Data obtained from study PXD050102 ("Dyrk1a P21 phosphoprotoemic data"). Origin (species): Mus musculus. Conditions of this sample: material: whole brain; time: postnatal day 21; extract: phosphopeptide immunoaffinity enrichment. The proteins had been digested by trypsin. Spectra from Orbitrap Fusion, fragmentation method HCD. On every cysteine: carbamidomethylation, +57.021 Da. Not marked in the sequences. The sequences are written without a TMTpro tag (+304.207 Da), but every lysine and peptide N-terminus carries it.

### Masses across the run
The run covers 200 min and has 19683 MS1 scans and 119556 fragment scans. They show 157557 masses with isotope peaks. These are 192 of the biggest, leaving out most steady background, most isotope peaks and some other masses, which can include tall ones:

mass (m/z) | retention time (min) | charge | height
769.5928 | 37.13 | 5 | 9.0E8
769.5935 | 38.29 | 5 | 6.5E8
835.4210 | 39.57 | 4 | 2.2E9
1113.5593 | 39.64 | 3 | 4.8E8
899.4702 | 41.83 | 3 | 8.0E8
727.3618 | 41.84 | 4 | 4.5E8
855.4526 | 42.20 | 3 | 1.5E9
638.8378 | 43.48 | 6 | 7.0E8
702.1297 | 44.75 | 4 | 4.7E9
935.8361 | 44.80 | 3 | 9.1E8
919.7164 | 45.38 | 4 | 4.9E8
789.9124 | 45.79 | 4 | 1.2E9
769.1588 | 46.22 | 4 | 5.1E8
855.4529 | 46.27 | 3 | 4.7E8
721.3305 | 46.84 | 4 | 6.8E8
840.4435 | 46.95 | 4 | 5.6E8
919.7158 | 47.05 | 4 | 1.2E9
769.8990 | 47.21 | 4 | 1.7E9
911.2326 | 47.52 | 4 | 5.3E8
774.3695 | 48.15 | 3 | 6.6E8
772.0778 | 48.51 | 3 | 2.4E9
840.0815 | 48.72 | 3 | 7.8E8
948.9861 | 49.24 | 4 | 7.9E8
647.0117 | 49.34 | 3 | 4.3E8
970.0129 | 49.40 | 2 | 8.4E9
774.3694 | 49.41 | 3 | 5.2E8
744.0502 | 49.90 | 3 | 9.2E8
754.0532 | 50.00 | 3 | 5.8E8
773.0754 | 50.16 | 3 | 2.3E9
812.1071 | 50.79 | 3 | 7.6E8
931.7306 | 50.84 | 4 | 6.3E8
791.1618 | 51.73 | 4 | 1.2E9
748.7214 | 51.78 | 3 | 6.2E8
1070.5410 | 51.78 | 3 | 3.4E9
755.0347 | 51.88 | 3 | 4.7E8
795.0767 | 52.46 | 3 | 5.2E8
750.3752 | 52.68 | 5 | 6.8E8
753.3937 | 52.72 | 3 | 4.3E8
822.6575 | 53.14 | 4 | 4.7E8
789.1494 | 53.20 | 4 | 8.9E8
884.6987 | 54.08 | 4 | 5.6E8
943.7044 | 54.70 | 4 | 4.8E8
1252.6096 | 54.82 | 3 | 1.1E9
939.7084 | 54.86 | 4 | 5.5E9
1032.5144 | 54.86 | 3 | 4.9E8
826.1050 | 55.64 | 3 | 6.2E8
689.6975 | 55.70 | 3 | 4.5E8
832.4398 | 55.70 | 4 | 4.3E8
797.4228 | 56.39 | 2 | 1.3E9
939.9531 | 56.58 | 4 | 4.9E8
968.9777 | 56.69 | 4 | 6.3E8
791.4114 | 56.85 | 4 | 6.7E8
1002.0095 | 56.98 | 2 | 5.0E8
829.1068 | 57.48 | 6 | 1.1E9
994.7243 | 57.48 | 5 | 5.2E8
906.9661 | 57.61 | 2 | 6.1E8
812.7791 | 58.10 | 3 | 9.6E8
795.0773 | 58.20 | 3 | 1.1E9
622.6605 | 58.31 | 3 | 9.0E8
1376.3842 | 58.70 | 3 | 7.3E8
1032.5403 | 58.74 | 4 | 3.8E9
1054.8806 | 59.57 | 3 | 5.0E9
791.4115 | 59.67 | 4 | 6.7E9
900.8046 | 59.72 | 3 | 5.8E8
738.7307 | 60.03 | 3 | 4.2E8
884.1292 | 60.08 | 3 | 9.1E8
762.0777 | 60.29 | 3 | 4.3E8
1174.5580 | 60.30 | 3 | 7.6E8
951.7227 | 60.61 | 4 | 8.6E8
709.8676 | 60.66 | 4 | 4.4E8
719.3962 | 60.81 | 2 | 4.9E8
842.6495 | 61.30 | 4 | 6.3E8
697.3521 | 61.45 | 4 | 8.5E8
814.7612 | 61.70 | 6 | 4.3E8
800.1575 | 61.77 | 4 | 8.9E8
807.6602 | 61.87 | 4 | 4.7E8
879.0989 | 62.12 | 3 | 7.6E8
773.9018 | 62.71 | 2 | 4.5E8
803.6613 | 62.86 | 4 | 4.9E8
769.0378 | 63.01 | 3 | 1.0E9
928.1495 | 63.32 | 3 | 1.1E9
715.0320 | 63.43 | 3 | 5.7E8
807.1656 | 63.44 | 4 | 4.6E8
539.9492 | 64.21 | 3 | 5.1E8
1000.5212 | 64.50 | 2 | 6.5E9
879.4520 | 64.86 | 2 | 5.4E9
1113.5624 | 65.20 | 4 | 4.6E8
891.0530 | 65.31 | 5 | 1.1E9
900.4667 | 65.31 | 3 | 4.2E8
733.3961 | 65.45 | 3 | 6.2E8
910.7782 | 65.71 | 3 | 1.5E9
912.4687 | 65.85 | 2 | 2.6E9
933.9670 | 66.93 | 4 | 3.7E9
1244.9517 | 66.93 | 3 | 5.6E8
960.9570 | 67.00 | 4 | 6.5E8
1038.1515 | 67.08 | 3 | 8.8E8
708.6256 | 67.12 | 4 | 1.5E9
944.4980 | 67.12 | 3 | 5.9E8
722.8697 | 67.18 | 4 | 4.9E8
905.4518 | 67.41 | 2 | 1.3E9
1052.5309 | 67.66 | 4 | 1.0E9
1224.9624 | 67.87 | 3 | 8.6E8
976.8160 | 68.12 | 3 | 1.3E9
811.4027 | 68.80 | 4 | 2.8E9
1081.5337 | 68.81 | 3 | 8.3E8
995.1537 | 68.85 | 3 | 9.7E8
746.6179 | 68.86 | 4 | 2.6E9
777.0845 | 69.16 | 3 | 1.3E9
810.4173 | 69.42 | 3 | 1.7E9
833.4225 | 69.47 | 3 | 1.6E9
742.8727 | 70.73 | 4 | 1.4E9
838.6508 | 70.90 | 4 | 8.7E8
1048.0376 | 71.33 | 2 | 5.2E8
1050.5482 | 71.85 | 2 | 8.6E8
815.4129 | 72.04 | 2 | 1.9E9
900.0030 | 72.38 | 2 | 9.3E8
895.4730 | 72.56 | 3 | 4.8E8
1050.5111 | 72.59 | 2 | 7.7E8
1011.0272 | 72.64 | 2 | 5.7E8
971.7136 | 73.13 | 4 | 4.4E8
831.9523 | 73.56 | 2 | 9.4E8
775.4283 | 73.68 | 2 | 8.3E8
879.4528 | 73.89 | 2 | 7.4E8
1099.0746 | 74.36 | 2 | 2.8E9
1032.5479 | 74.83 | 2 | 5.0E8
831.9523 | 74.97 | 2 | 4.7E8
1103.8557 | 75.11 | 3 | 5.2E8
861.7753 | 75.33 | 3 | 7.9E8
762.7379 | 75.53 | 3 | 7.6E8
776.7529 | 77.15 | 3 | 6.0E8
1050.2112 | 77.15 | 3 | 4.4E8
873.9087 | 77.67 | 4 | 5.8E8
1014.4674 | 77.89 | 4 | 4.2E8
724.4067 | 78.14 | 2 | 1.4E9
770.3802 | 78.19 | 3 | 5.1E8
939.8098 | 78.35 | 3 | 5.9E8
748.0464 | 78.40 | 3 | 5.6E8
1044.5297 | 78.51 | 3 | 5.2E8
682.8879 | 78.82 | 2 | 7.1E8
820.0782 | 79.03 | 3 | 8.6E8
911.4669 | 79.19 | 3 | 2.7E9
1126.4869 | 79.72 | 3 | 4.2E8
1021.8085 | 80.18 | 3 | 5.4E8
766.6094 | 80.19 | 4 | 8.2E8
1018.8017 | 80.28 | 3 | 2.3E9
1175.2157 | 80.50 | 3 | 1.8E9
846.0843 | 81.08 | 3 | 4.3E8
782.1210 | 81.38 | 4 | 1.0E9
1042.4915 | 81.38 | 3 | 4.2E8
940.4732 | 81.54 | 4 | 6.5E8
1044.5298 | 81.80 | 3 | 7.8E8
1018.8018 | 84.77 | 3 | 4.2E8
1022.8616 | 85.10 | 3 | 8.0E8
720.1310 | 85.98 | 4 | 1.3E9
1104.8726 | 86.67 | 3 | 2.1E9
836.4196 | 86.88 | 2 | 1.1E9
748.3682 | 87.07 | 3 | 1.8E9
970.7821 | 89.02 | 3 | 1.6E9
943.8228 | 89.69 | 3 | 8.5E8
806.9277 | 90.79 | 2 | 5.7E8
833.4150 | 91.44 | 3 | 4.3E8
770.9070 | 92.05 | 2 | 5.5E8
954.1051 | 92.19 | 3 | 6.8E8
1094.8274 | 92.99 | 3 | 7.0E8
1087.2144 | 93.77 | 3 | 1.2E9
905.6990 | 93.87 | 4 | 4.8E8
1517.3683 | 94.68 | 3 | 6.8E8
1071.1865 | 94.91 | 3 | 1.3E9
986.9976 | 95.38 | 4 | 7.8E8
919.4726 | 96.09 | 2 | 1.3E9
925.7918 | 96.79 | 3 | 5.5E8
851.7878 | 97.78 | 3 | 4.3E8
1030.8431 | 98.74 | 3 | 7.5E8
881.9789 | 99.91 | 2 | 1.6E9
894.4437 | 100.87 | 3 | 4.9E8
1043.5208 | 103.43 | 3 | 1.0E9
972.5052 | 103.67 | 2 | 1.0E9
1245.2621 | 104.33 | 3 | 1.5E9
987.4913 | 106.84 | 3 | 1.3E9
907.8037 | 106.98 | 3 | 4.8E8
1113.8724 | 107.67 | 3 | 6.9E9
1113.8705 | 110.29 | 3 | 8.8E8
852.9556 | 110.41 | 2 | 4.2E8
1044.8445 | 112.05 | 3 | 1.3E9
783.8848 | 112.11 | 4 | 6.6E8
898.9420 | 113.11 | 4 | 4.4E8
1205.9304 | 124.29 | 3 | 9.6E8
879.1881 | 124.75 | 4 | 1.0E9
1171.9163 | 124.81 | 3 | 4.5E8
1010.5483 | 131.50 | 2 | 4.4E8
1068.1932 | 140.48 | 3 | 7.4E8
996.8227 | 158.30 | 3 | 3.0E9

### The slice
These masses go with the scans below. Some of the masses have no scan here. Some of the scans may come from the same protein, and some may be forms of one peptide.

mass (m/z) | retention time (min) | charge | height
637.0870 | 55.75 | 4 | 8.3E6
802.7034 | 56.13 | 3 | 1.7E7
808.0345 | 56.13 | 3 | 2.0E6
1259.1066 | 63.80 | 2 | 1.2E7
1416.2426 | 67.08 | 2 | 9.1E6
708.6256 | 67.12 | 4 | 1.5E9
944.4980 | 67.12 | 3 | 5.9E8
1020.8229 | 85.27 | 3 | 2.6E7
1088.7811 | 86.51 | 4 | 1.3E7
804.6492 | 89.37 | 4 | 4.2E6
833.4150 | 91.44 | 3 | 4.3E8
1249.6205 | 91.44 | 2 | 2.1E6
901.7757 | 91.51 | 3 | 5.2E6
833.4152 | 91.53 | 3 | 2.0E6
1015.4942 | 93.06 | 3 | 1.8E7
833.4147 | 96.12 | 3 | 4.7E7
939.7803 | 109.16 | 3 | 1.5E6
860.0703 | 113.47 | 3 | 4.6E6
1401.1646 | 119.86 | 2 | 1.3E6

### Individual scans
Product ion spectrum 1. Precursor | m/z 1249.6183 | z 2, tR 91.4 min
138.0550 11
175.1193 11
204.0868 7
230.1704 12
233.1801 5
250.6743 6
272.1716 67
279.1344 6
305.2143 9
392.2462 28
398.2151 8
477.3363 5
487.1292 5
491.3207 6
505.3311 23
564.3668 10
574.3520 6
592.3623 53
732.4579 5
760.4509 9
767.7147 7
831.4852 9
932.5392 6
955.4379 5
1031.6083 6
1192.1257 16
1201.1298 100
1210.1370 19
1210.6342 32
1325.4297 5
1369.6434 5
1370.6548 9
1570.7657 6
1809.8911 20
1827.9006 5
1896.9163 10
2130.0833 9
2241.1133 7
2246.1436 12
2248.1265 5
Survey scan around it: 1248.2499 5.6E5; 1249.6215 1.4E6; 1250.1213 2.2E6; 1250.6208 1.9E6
Peak labels: 175.12 [y1]; 272.17 [y2]; 392.25 [b1]; 505.33 [b2]; 592.36 [b3]; 760.45 [b5]; 831.49 [b6]; 932.54 [b7]; 1031.61 [b8]; 398.22 [y4-H3PO4]; 955.44 [y8-H3PO4]; 1369.64 [y12-H3PO4]; 574.35 [b3-H2O]; 477.34 [a2]; 564.37 [a3]; 732.46 [a5]; 305.21 [tag ion]
Proposed peptide: SLSPAATVTAELHYEQGS[+79.9663]PR
P(correct): 99%
Protein: Phospholipid transfer protein C2CD2L (C2cd2l, Q80X80)

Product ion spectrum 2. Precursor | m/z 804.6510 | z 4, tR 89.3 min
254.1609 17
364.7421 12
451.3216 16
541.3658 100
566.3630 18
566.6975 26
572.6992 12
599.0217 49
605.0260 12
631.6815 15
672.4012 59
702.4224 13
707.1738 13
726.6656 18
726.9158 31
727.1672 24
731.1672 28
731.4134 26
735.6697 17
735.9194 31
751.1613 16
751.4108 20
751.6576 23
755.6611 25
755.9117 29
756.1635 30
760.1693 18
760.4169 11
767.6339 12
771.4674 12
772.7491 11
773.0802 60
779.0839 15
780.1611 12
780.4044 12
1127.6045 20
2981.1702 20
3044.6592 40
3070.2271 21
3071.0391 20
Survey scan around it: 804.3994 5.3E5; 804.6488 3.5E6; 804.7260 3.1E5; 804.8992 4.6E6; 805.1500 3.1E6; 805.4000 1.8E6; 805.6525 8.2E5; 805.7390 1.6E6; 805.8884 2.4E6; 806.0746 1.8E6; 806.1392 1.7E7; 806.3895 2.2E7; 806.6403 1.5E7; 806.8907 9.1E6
Peak labels: none made
Proposed peptide: not identified

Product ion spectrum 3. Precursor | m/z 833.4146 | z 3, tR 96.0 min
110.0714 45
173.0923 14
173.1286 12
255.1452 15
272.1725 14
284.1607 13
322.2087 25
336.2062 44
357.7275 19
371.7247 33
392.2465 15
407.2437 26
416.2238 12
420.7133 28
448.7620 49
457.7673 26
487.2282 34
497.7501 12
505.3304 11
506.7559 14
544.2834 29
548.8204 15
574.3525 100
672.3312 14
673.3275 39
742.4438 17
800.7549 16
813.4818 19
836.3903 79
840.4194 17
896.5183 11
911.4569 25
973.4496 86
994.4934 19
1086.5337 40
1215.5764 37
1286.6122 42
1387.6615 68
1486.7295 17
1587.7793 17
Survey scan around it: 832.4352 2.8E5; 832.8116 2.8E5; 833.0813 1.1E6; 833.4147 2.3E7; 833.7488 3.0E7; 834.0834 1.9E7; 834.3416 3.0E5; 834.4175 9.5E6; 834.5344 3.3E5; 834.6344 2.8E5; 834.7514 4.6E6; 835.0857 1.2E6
The same neutral mass as scan 1, in a different charge state, but 5 min later. A modification may sit on another residue here, which would move the fragments between the two sites. Recurring here: that scan's b1, b2 and y2.
Peak labels: 272.17 [y2]; 416.22 [y4]; 544.28 [y5]; 673.33 [y6]; 836.39 [y7]; 973.45 [y8]; 487.23 [y8(2+)]; 1086.53 [y9]; 1215.58 [y10]; 1286.61 [y11]; 1387.66 [y12]; 1486.73 [y13]; 1587.78 [y14]; 392.25 [b1]; 505.33 [b2]; 672.33 [b3]; 840.42 [b5]; 911.46 [b6]; 255.15 [y2-NH3]; 574.35 [b3-H3PO4]; 742.44 [b5-H3PO4]; 813.48 [b6-H3PO4]; 994.49 [b7-H2O]; 800.75 [precursor-H3PO4(3+)]; 173.09 [int. AT]; 110.07 [Imm-H]
Proposed peptide: SLS[+79.9663]PAATVTAELHYEQGSPR
P(correct): 99%
Protein: Phospholipid transfer protein C2CD2L (C2cd2l, Q80X80)

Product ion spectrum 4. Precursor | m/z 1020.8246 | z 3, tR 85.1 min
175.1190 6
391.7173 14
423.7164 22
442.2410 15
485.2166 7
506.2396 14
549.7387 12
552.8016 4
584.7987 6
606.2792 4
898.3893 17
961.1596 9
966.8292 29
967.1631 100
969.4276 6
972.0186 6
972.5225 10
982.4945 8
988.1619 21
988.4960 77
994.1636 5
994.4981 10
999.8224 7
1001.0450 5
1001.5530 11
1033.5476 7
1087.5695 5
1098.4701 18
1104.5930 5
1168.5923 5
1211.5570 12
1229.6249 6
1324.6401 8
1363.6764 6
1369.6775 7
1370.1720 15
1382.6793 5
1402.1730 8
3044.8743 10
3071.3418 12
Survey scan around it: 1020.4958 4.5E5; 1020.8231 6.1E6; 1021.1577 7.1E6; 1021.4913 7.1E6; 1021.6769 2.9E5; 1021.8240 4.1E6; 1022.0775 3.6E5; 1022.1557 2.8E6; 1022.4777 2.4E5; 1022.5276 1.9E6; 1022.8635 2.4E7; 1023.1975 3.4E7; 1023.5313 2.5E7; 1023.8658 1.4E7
Peak labels: 175.12 [y1]; 506.24 [y4]; 423.72 [y7(2+)]; 898.39 [b6]; 969.43 [b7]; 1098.47 [b8]; 1211.56 [b9]; 1324.64 [b10]; 442.24 [y4-CH4SO]; 391.72 [y7-CH4SO(2+)]; 1168.59 [y11-H3PO4]; 584.80 [y11-H3PO4(2+)]; 988.16 [precursor-H3PO4(3+)]
Proposed peptide: SSSCGDAELLGQATLPVGS[+79.9663]PSRPM[+15.9949]SR
P(correct): 90%
Protein: Phospholipid transfer protein C2CD2L (C2cd2l, Q80X80)

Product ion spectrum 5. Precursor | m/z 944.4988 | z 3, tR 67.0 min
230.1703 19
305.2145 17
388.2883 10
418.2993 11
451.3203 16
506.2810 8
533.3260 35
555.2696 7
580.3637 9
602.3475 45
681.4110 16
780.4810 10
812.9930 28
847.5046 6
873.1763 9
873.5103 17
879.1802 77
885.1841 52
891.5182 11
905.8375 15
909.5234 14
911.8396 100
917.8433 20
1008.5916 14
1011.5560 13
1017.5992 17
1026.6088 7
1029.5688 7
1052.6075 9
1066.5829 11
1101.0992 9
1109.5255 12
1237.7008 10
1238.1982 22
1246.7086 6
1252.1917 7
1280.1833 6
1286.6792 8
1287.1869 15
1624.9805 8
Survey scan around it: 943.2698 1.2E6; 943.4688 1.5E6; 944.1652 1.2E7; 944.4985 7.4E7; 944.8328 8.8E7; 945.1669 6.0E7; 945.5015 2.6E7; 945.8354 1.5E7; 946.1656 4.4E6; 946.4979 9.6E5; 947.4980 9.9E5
Peak labels: 451.32 [y1]; 580.36 [y2]; 681.41 [y3]; 780.48 [y4]; 909.52 [y5]; 1008.59 [y6]; 1624.98 [y9]; 812.99 [y9(2+)]; 1066.58 [y13(2+)]; 418.30 [b1]; 533.33 [b2]; 891.52 [y5-H2O]; 847.50 [y10-H3PO4(2+)]; 1017.60 [y13-H3PO4(2+)]; 1101.10 [y14-H3PO4(2+)]; 602.35 [b3-H3PO4]; 1109.53 [b7-H3PO4]; 555.27 [b7-H3PO4(2+)]; 911.84 [precursor-H3PO4(3+)]; 305.21 [tag ion]
Proposed peptide: LDS[+79.9663]PSRS[+79.9663]PSKVEVTEK
P(correct): 98%
Protein: Phospholipid transfer protein C2CD2L (C2cd2l, Q80X80)

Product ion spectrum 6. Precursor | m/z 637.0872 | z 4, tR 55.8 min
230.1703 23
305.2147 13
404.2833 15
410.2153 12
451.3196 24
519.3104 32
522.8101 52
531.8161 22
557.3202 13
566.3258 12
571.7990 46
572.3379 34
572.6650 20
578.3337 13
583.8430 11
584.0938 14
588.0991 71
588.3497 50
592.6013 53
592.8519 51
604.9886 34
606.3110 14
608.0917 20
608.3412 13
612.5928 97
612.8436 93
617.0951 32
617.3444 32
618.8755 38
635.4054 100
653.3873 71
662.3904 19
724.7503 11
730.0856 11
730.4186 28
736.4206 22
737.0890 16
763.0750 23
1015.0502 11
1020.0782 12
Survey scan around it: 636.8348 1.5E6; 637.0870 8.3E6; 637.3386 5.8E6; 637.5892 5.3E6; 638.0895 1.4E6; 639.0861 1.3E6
Peak labels: 451.32 [y1]; 635.41 [y3]; 571.80 [y7(2+)]; 404.28 [b1]; 519.31 [b2]; 618.88 [b6(2+)]; 522.81 [y7-H3PO4(2+)]; 606.31 [y8-H3PO4(2+)]; 653.39 [b7-H3PO4(2+)]; 612.59 [precursor-H3PO4(4+)]; 305.21 [tag ion]; 612.84 [precursor-H3PO4(4+) 13C]
Proposed peptide: VDGKLDS[+79.9663]PSRS[+79.9663]PSK
P(correct): 80%
Other contenders: VDGKLDS[+79.9663]PS[+79.9663]RSPSK 10%
Protein: Phospholipid transfer protein C2CD2L (C2cd2l, Q80X80)

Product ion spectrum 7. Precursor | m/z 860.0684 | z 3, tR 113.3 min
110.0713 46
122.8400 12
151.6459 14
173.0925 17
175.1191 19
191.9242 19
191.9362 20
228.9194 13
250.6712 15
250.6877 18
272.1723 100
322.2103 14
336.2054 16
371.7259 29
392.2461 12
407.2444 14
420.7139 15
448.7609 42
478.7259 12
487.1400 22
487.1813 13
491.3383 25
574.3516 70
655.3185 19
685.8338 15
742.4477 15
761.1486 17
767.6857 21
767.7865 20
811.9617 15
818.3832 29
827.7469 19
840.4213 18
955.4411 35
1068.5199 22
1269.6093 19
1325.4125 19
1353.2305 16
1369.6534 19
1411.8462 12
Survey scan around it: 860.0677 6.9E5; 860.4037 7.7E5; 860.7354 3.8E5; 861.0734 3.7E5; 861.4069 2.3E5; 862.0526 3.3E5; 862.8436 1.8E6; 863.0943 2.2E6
Compared with scan 1, the neutral mass is about 79.96 Da heavier. The peaks in common include scan 1's b1, y1 and y2. Moved by the same mass: that scan's b5 to 840.42.
Peak labels: 175.12 [y1]; 272.17 [y2]; 392.25 [b1]; 840.42 [b5]; 655.32 [y6-H3PO4]; 818.38 [y7-H3PO4]; 955.44 [y8-H3PO4]; 1068.52 [y9-H3PO4]; 1369.65 [y12-H3PO4]; 574.35 [b3-H3PO4]; 742.45 [b5-H3PO4]; 173.09 [int. AT]; 110.07 [Imm-H]
Proposed peptide: SLS[+79.9663]PAATVTAELHYEQGS[+79.9663]PR
P(correct): 99%
Protein: Phospholipid transfer protein C2CD2L (C2cd2l, Q80X80)

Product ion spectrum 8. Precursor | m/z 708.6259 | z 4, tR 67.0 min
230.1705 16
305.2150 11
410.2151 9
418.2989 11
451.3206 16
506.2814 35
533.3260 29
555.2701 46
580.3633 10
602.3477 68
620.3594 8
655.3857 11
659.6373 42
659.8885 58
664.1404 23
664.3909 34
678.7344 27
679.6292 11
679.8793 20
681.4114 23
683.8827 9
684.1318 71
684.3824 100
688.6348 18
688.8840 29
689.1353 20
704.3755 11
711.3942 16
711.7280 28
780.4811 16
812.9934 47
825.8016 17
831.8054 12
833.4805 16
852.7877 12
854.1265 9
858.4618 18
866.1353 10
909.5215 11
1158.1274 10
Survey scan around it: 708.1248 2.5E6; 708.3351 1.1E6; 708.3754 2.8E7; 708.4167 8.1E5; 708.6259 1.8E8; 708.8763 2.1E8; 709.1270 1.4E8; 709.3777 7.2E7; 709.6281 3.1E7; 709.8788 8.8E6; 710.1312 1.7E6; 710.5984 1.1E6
The same neutral mass as scan 5, in a different charge state and at about the same time. Recurring here: that scan's b1, b2, y1, y2, y3, y4, y5 and y9(2+).
Peak labels: 451.32 [y1]; 580.36 [y2]; 681.41 [y3]; 780.48 [y4]; 909.52 [y5]; 812.99 [y9(2+)]; 711.39 [y13(3+)]; 418.30 [b1]; 533.33 [b2]; 664.39 [y3-NH3]; 602.35 [b3-H3PO4]; 555.27 [b7-H3PO4(2+)]; 684.13 [precursor-H3PO4(4+)]; 704.38 [precursor-NH3(4+)]; 305.22 [tag ion]; 684.38 [precursor-H3PO4(4+) 13C]; 711.73 [y13(3+) 13C]
Proposed peptide: LDS[+79.9663]PSRS[+79.9663]PSKVEVTEK
P(correct): 50%
Other contenders: LDSPS[+79.9663]RS[+79.9663]PSKVEVTEK 45%
Protein: Phospholipid transfer protein C2CD2L (C2cd2l, Q80X80)

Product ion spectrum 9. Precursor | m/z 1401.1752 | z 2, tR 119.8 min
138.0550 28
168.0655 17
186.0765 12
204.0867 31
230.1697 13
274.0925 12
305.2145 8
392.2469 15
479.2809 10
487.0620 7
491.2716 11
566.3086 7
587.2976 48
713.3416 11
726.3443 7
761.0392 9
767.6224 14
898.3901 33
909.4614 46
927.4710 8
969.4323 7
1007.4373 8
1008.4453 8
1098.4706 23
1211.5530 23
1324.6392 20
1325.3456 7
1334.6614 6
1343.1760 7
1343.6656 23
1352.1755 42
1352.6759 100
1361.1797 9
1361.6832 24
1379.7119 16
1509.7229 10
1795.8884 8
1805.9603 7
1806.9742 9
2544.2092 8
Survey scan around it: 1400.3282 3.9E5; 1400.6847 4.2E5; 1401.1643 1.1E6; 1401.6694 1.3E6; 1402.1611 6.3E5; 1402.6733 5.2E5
Compared with scan 4, this peptide measures about 259.12 Da lighter. Shared peaks include that scan's b6, b7, b8, b9 and b10.
Peak labels: 587.30 [y5]; 1007.44 [y9]; 392.25 [b1]; 479.28 [b2]; 566.31 [b3]; 726.34 [b4]; 898.39 [b6]; 969.43 [b7]; 1098.47 [b8]; 1211.55 [b9]; 1324.64 [b10]; 1509.72 [b12]; 713.34 [y7-H3PO4]; 909.46 [y9-H3PO4]; 1379.71 [y14-H3PO4]; 1805.96 [y18-H3PO4]; 1352.18 [precursor-H3PO4(2+)]; 305.21 [tag ion]; 1008.45 [y9 13C]; 1352.68 [precursor-H3PO4(2+) 13C]; 1806.97 [y18-H3PO4 13C]
Proposed peptide: SSSCGDAELLGQATLPVGS[+79.9663]PSRPM
P(correct): 98%
Protein: Phospholipid transfer protein C2CD2L (C2cd2l, Q80X80)

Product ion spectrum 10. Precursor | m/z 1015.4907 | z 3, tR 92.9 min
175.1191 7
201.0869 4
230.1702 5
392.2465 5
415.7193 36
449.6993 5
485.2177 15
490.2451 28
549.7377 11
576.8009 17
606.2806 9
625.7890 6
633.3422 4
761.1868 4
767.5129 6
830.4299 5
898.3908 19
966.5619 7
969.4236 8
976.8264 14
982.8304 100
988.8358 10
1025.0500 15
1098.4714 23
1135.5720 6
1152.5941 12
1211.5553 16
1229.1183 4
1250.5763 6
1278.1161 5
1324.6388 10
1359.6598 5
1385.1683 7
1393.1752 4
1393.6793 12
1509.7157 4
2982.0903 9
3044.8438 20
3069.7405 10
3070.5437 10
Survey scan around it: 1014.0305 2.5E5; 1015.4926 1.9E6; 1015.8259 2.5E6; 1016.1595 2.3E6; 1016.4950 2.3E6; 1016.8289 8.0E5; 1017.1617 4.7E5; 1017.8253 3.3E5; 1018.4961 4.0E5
Against scan 4, the neutral mass is about 16.00 Da lighter. The peaks in common include that scan's b6, b7, b8, b9, b10 and y1. Shifted by that mass, divided by the ion's charge: that scan's y4 to 490.25, y7(2+) to 415.72.
Peak labels: 175.12 [y1]; 490.25 [y4]; 830.43 [y7]; 415.72 [y7(2+)]; 1250.58 [y11]; 625.79 [y11(2+)]; 392.25 [b1]; 898.39 [b6]; 969.42 [b7]; 1098.47 [b8]; 1211.56 [b9]; 1324.64 [b10]; 1509.72 [b12]; 1278.12 [b22(2+)]; 1152.59 [y11-H3PO4]; 576.80 [y11-H3PO4(2+)]; 633.34 [y12-H3PO4(2+)]; 1025.05 [y20-H3PO4(2+)]; 1229.12 [b22-H3PO4(2+)]; 982.83 [precursor-H3PO4(3+)]; 201.09 [int. AE]
Proposed peptide: SSSCGDAELLGQATLPVGS[+79.9663]PSRPMSR
P(correct): 90%
Protein: Phospholipid transfer protein C2CD2L (C2cd2l, Q80X80)

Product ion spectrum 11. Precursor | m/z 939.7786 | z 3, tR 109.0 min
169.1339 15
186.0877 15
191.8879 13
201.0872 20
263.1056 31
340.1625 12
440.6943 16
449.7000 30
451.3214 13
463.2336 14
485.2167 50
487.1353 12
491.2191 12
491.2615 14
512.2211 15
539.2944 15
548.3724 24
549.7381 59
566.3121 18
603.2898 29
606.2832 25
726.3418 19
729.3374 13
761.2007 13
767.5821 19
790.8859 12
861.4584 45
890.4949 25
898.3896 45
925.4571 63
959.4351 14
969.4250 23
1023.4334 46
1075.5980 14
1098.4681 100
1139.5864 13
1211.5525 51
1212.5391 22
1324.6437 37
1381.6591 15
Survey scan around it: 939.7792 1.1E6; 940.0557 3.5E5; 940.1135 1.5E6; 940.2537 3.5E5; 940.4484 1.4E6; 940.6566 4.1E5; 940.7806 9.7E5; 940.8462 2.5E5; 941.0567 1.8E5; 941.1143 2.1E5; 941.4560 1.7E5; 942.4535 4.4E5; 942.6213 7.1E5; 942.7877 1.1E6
Compared with scan 9, the neutral mass is about 15.98 Da heavier. Recurring here: that scan's b3, b4, b6, b7, b8, b9 and b10. Moved by the same mass: that scan's y5 to 603.29, y9 to 1023.43.
Peak labels: 263.11 [y2]; 603.29 [y5]; 1023.43 [y9]; 512.22 [y9(2+)]; 566.31 [b3]; 726.34 [b4]; 898.39 [b6]; 969.43 [b7]; 1098.47 [b8]; 1211.55 [b9]; 1324.64 [b10]; 1381.66 [b11]; 539.29 [y5-CH4SO]; 729.34 [y7-H3PO4]; 925.46 [y9-H3PO4]; 959.44 [y9-CH4SO]; 463.23 [y9-H3PO4(2+)]; 1139.59 [y11-H3PO4]; 186.09 [int. GQ]; 201.09 [int. AE]
Proposed peptide: SSSCGDAELLGQATLPVGS[+79.9663]PSRPM[+15.9949]
P(correct): 98%
Protein: Phospholipid transfer protein C2CD2L (C2cd2l, Q80X80)

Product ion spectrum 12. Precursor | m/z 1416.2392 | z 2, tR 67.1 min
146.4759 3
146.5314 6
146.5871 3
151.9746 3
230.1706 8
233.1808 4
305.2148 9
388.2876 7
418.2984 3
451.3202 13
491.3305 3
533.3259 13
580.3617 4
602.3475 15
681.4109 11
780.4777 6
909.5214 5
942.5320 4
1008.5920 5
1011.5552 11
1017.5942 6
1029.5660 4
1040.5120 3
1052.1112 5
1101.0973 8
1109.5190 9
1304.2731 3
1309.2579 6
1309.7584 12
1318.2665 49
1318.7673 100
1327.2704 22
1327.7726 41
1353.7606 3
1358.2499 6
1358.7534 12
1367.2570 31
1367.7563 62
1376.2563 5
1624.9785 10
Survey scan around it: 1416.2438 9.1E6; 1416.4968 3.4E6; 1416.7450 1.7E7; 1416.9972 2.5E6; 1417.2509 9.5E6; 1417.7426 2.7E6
Same neutral mass as scan 5, at another charge and at about the same time. The peaks in common include that scan's b2, y1, y2, y3, y4, y5, y6 and y9.
Peak labels: 451.32 [y1]; 580.36 [y2]; 681.41 [y3]; 780.48 [y4]; 909.52 [y5]; 1008.59 [y6]; 1624.98 [y9]; 418.30 [b1]; 533.33 [b2]; 1040.51 [b6]; 1017.59 [y13-H3PO4(2+)]; 1101.10 [y14-H3PO4(2+)]; 602.35 [b3-H3PO4]; 942.53 [b6-H3PO4]; 1367.26 [precursor-H3PO4(2+)]; 305.21 [tag ion]; 1367.76 [precursor-H3PO4(2+) 13C]
Proposed peptide: LDS[+79.9663]PSRS[+79.9663]PSKVEVTEK
P(correct): 90%
Other contenders: LDS[+79.9663]PSRSPS[+79.9663]KVEVTEK 5%
Protein: Phospholipid transfer protein C2CD2L (C2cd2l, Q80X80)

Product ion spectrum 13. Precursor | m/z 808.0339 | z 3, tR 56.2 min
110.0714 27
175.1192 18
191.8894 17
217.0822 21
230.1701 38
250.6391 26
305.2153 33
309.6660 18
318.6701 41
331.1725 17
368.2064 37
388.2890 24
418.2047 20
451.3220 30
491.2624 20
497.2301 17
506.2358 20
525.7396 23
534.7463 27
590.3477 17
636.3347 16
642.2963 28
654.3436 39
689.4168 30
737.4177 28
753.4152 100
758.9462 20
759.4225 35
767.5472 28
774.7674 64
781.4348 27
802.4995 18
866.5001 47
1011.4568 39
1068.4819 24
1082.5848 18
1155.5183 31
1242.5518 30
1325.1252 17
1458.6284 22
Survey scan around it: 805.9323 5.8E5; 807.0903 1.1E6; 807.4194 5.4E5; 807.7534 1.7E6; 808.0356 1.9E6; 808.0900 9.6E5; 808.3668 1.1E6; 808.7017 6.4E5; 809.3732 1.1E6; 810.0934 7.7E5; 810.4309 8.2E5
Peak labels: 175.12 [y1]; 654.34 [b3]; 753.42 [b4]; 866.50 [b5]; 331.17 [y3-H3PO4]; 418.20 [y4-H3PO4]; 642.30 [y6-H3PO4]; 1011.46 [y10-H3PO4]; 506.24 [y10-H3PO4(2+)]; 1068.48 [y11-H3PO4]; 534.75 [y11-H3PO4(2+)]; 1155.52 [y12-H3PO4]; 1242.55 [y13-H3PO4]; 1458.63 [y15-H3PO4]; 590.35 [b3-CH4SO]; 636.33 [b3-H2O]; 689.42 [b4-CH4SO]; 802.50 [b5-CH4SO]; 217.08 [int. SE]; 110.07 [Imm-H]; 305.22 [tag ion]
Proposed peptide: M[+15.9949]TTVLSESSGPSNASHSSS[+79.9663]R
P(correct): 60%
Other contenders: M[+15.9949]TTVLSESSGPSNASHSS[+79.9663]SR 30%; M[+15.9949]TTVLSESSGPSNASHS[+79.9663]SSR 5%
Protein: Phospholipid transfer protein C2CD2L (C2cd2l, Q80X80)

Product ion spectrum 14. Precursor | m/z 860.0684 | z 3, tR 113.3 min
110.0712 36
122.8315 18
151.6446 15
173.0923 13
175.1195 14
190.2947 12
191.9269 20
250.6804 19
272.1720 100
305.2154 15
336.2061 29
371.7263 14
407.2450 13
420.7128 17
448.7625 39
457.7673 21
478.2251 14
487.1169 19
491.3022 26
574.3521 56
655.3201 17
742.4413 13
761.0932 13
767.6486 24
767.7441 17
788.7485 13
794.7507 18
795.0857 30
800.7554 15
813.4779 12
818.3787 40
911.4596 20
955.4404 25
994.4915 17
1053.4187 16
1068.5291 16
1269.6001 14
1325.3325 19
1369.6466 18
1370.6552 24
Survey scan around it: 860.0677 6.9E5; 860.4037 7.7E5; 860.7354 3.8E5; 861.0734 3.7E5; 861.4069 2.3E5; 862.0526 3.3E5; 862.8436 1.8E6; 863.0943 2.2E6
Relative to scan 1, this peptide measures about 79.96 Da heavier. Recurring here: scan 1's y1 and y2. Moved by the same mass: scan 1's b6 to 911.46.
Peak labels: 175.12 [y1]; 272.17 [y2]; 1053.42 [y8]; 911.46 [b6]; 655.32 [y6-H3PO4]; 818.38 [y7-H3PO4]; 955.44 [y8-H3PO4]; 478.23 [y8-H3PO4(2+)]; 1068.53 [y9-H3PO4]; 1369.65 [y12-H3PO4]; 574.35 [b3-H3PO4]; 742.44 [b5-H3PO4]; 813.48 [b6-H3PO4]; 994.49 [b7-H2O]; 173.09 [int. AT]; 110.07 [Imm-H]; 305.22 [tag ion]; 1370.66 [y12-H3PO4 13C]
Proposed peptide: SLS[+79.9663]PAATVTAELHYEQGS[+79.9663]PR
P(correct): 60%
Other contenders: S[+79.9663]LSPAATVTAELHYEQGS[+79.9663]PR 40%
Protein: Phospholipid transfer protein C2CD2L (C2cd2l, Q80X80)

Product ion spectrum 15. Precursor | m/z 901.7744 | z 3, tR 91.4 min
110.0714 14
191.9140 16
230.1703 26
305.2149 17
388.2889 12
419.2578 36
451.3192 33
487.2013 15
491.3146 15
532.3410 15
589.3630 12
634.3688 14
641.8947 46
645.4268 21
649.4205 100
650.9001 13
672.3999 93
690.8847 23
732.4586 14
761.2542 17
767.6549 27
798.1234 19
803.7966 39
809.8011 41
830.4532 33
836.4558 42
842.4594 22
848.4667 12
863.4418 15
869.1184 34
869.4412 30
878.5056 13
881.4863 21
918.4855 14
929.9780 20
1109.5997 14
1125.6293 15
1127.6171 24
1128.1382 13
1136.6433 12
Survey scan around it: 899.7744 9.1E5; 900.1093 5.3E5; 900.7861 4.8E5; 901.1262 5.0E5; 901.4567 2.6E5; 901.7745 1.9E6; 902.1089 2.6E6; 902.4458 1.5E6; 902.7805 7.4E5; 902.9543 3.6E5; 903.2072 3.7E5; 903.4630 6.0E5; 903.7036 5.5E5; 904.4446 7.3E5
Peak labels: 451.32 [y1]; 649.42 [y3]; 690.88 [y9(2+)]; 419.26 [b1]; 532.34 [b2]; 589.36 [b3]; 732.46 [y4-H3PO4]; 1109.60 [y7-H2O]; 641.89 [y9-H3PO4(2+)]; 918.49 [y14-H3PO4(2+)]; 672.40 [b4-H3PO4]; 869.12 [precursor-H3PO4(3+)]; 305.21 [tag ion]
Proposed peptide: NLGT[+79.9663]PTSST[+79.9663]PRPSIT[+79.9663]PTK
P(correct): 60%
Other contenders: NLGT[+79.9663]PTS[+79.9663]STPRPSIT[+79.9663]PTK 15%; NLGT[+79.9663]PT[+79.9663]SSTPRPSIT[+79.9663]PTK 5%; NLGT[+79.9663]PTSS[+79.9663]TPRPSIT[+79.9663]PTK 5%
Protein: Phospholipid transfer protein C2CD2L (C2cd2l, Q80X80)

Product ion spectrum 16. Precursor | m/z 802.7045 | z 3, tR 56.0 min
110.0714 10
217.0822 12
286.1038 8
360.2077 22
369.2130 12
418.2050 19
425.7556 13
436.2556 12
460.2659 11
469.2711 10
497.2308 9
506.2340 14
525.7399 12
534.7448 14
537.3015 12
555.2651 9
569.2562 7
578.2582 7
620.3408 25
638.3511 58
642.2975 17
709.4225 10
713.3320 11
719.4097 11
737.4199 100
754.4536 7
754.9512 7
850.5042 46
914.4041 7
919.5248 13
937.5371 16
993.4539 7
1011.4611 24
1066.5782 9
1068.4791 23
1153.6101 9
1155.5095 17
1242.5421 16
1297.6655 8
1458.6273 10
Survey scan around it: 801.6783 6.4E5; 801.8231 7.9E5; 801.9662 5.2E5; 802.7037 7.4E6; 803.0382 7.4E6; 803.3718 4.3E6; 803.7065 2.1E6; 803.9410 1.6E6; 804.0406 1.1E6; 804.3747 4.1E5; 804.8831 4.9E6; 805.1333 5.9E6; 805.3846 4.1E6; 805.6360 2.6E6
Peak labels: 436.26 [b1]; 537.30 [b2]; 638.35 [b3]; 737.42 [b4]; 850.50 [b5]; 937.54 [b6]; 1066.58 [b7]; 1153.61 [b8]; 1297.67 [b10]; 418.21 [y4-H3PO4]; 555.27 [y5-H3PO4]; 642.30 [y6-H3PO4]; 713.33 [y7-H3PO4]; 914.40 [y9-H3PO4]; 1011.46 [y10-H3PO4]; 506.23 [y10-H3PO4(2+)]; 1068.48 [y11-H3PO4]; 534.74 [y11-H3PO4(2+)]; 1155.51 [y12-H3PO4]; 578.26 [y12-H3PO4(2+)]; 1242.54 [y13-H3PO4]; 1458.63 [y15-H3PO4]; 620.34 [b3-H2O]; 719.41 [b4-H2O]; 919.52 [b6-H2O]; 709.42 [a4]; 217.08 [int. SE]; 110.07 [Imm-H]
Proposed peptide: MTTVLSESSGPSNASHSS[+79.9663]SR
P(correct): 40%
Other contenders: MTTVLSESSGPSNASHS[+79.9663]SSR 35%; MTTVLSESSGPSNASHSSS[+79.9663]R 25%
Protein: Phospholipid transfer protein C2CD2L (C2cd2l, Q80X80)

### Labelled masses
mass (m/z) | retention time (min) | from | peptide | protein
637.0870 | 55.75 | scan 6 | VDGKLDS[+79.9663]PSRS[+79.9663]PSK (site uncertain) | C2cd2l
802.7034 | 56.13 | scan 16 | MTTVLSESSGPSNASHSS[+79.9663]SR (site uncertain) | C2cd2l
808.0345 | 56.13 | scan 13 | M[+15.9949]TTVLSESSGPSNASHSSS[+79.9663]R (site uncertain) | C2cd2l
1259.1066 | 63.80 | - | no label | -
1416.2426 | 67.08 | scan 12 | LDS[+79.9663]PSRS[+79.9663]PSKVEVTEK (site uncertain) | C2cd2l
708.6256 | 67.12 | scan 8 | LDS[+79.9663]PSRS[+79.9663]PSKVEVTEK (site uncertain) | C2cd2l
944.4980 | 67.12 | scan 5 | LDS[+79.9663]PSRS[+79.9663]PSKVEVTEK | C2cd2l
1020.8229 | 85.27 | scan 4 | SSSCGDAELLGQATLPVGS[+79.9663]PSRPM[+15.9949]SR | C2cd2l
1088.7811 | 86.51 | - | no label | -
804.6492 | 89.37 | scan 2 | no label | -
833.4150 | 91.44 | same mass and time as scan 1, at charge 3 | SLSPAATVTAELHYEQGS[+79.9663]PR | C2cd2l
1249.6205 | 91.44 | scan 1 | SLSPAATVTAELHYEQGS[+79.9663]PR | C2cd2l
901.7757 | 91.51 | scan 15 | NLGT[+79.9663]PTSST[+79.9663]PRPSIT[+79.9663]PTK (site uncertain) | C2cd2l
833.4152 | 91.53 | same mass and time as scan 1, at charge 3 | SLSPAATVTAELHYEQGS[+79.9663]PR | C2cd2l
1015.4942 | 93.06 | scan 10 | SSSCGDAELLGQATLPVGS[+79.9663]PSRPMSR | C2cd2l
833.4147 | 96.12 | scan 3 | SLS[+79.9663]PAATVTAELHYEQGSPR | C2cd2l
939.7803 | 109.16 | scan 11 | SSSCGDAELLGQATLPVGS[+79.9663]PSRPM[+15.9949] | C2cd2l
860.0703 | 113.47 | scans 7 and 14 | SLS[+79.9663]PAATVTAELHYEQGS[+79.9663]PR | C2cd2l
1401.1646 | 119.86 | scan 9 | SSSCGDAELLGQATLPVGS[+79.9663]PSRPM | C2cd2l

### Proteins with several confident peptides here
- Scans 1, 3, 4, 5, 6, 7, 8, 9, 10, 11, 12, 13, 14, 15 and 16: 7 peptides of Phospholipid transfer protein C2CD2L (C2cd2l, Q80X80). These scans cover residues 356-381, 394-431 and 458-497 of its 706 residues.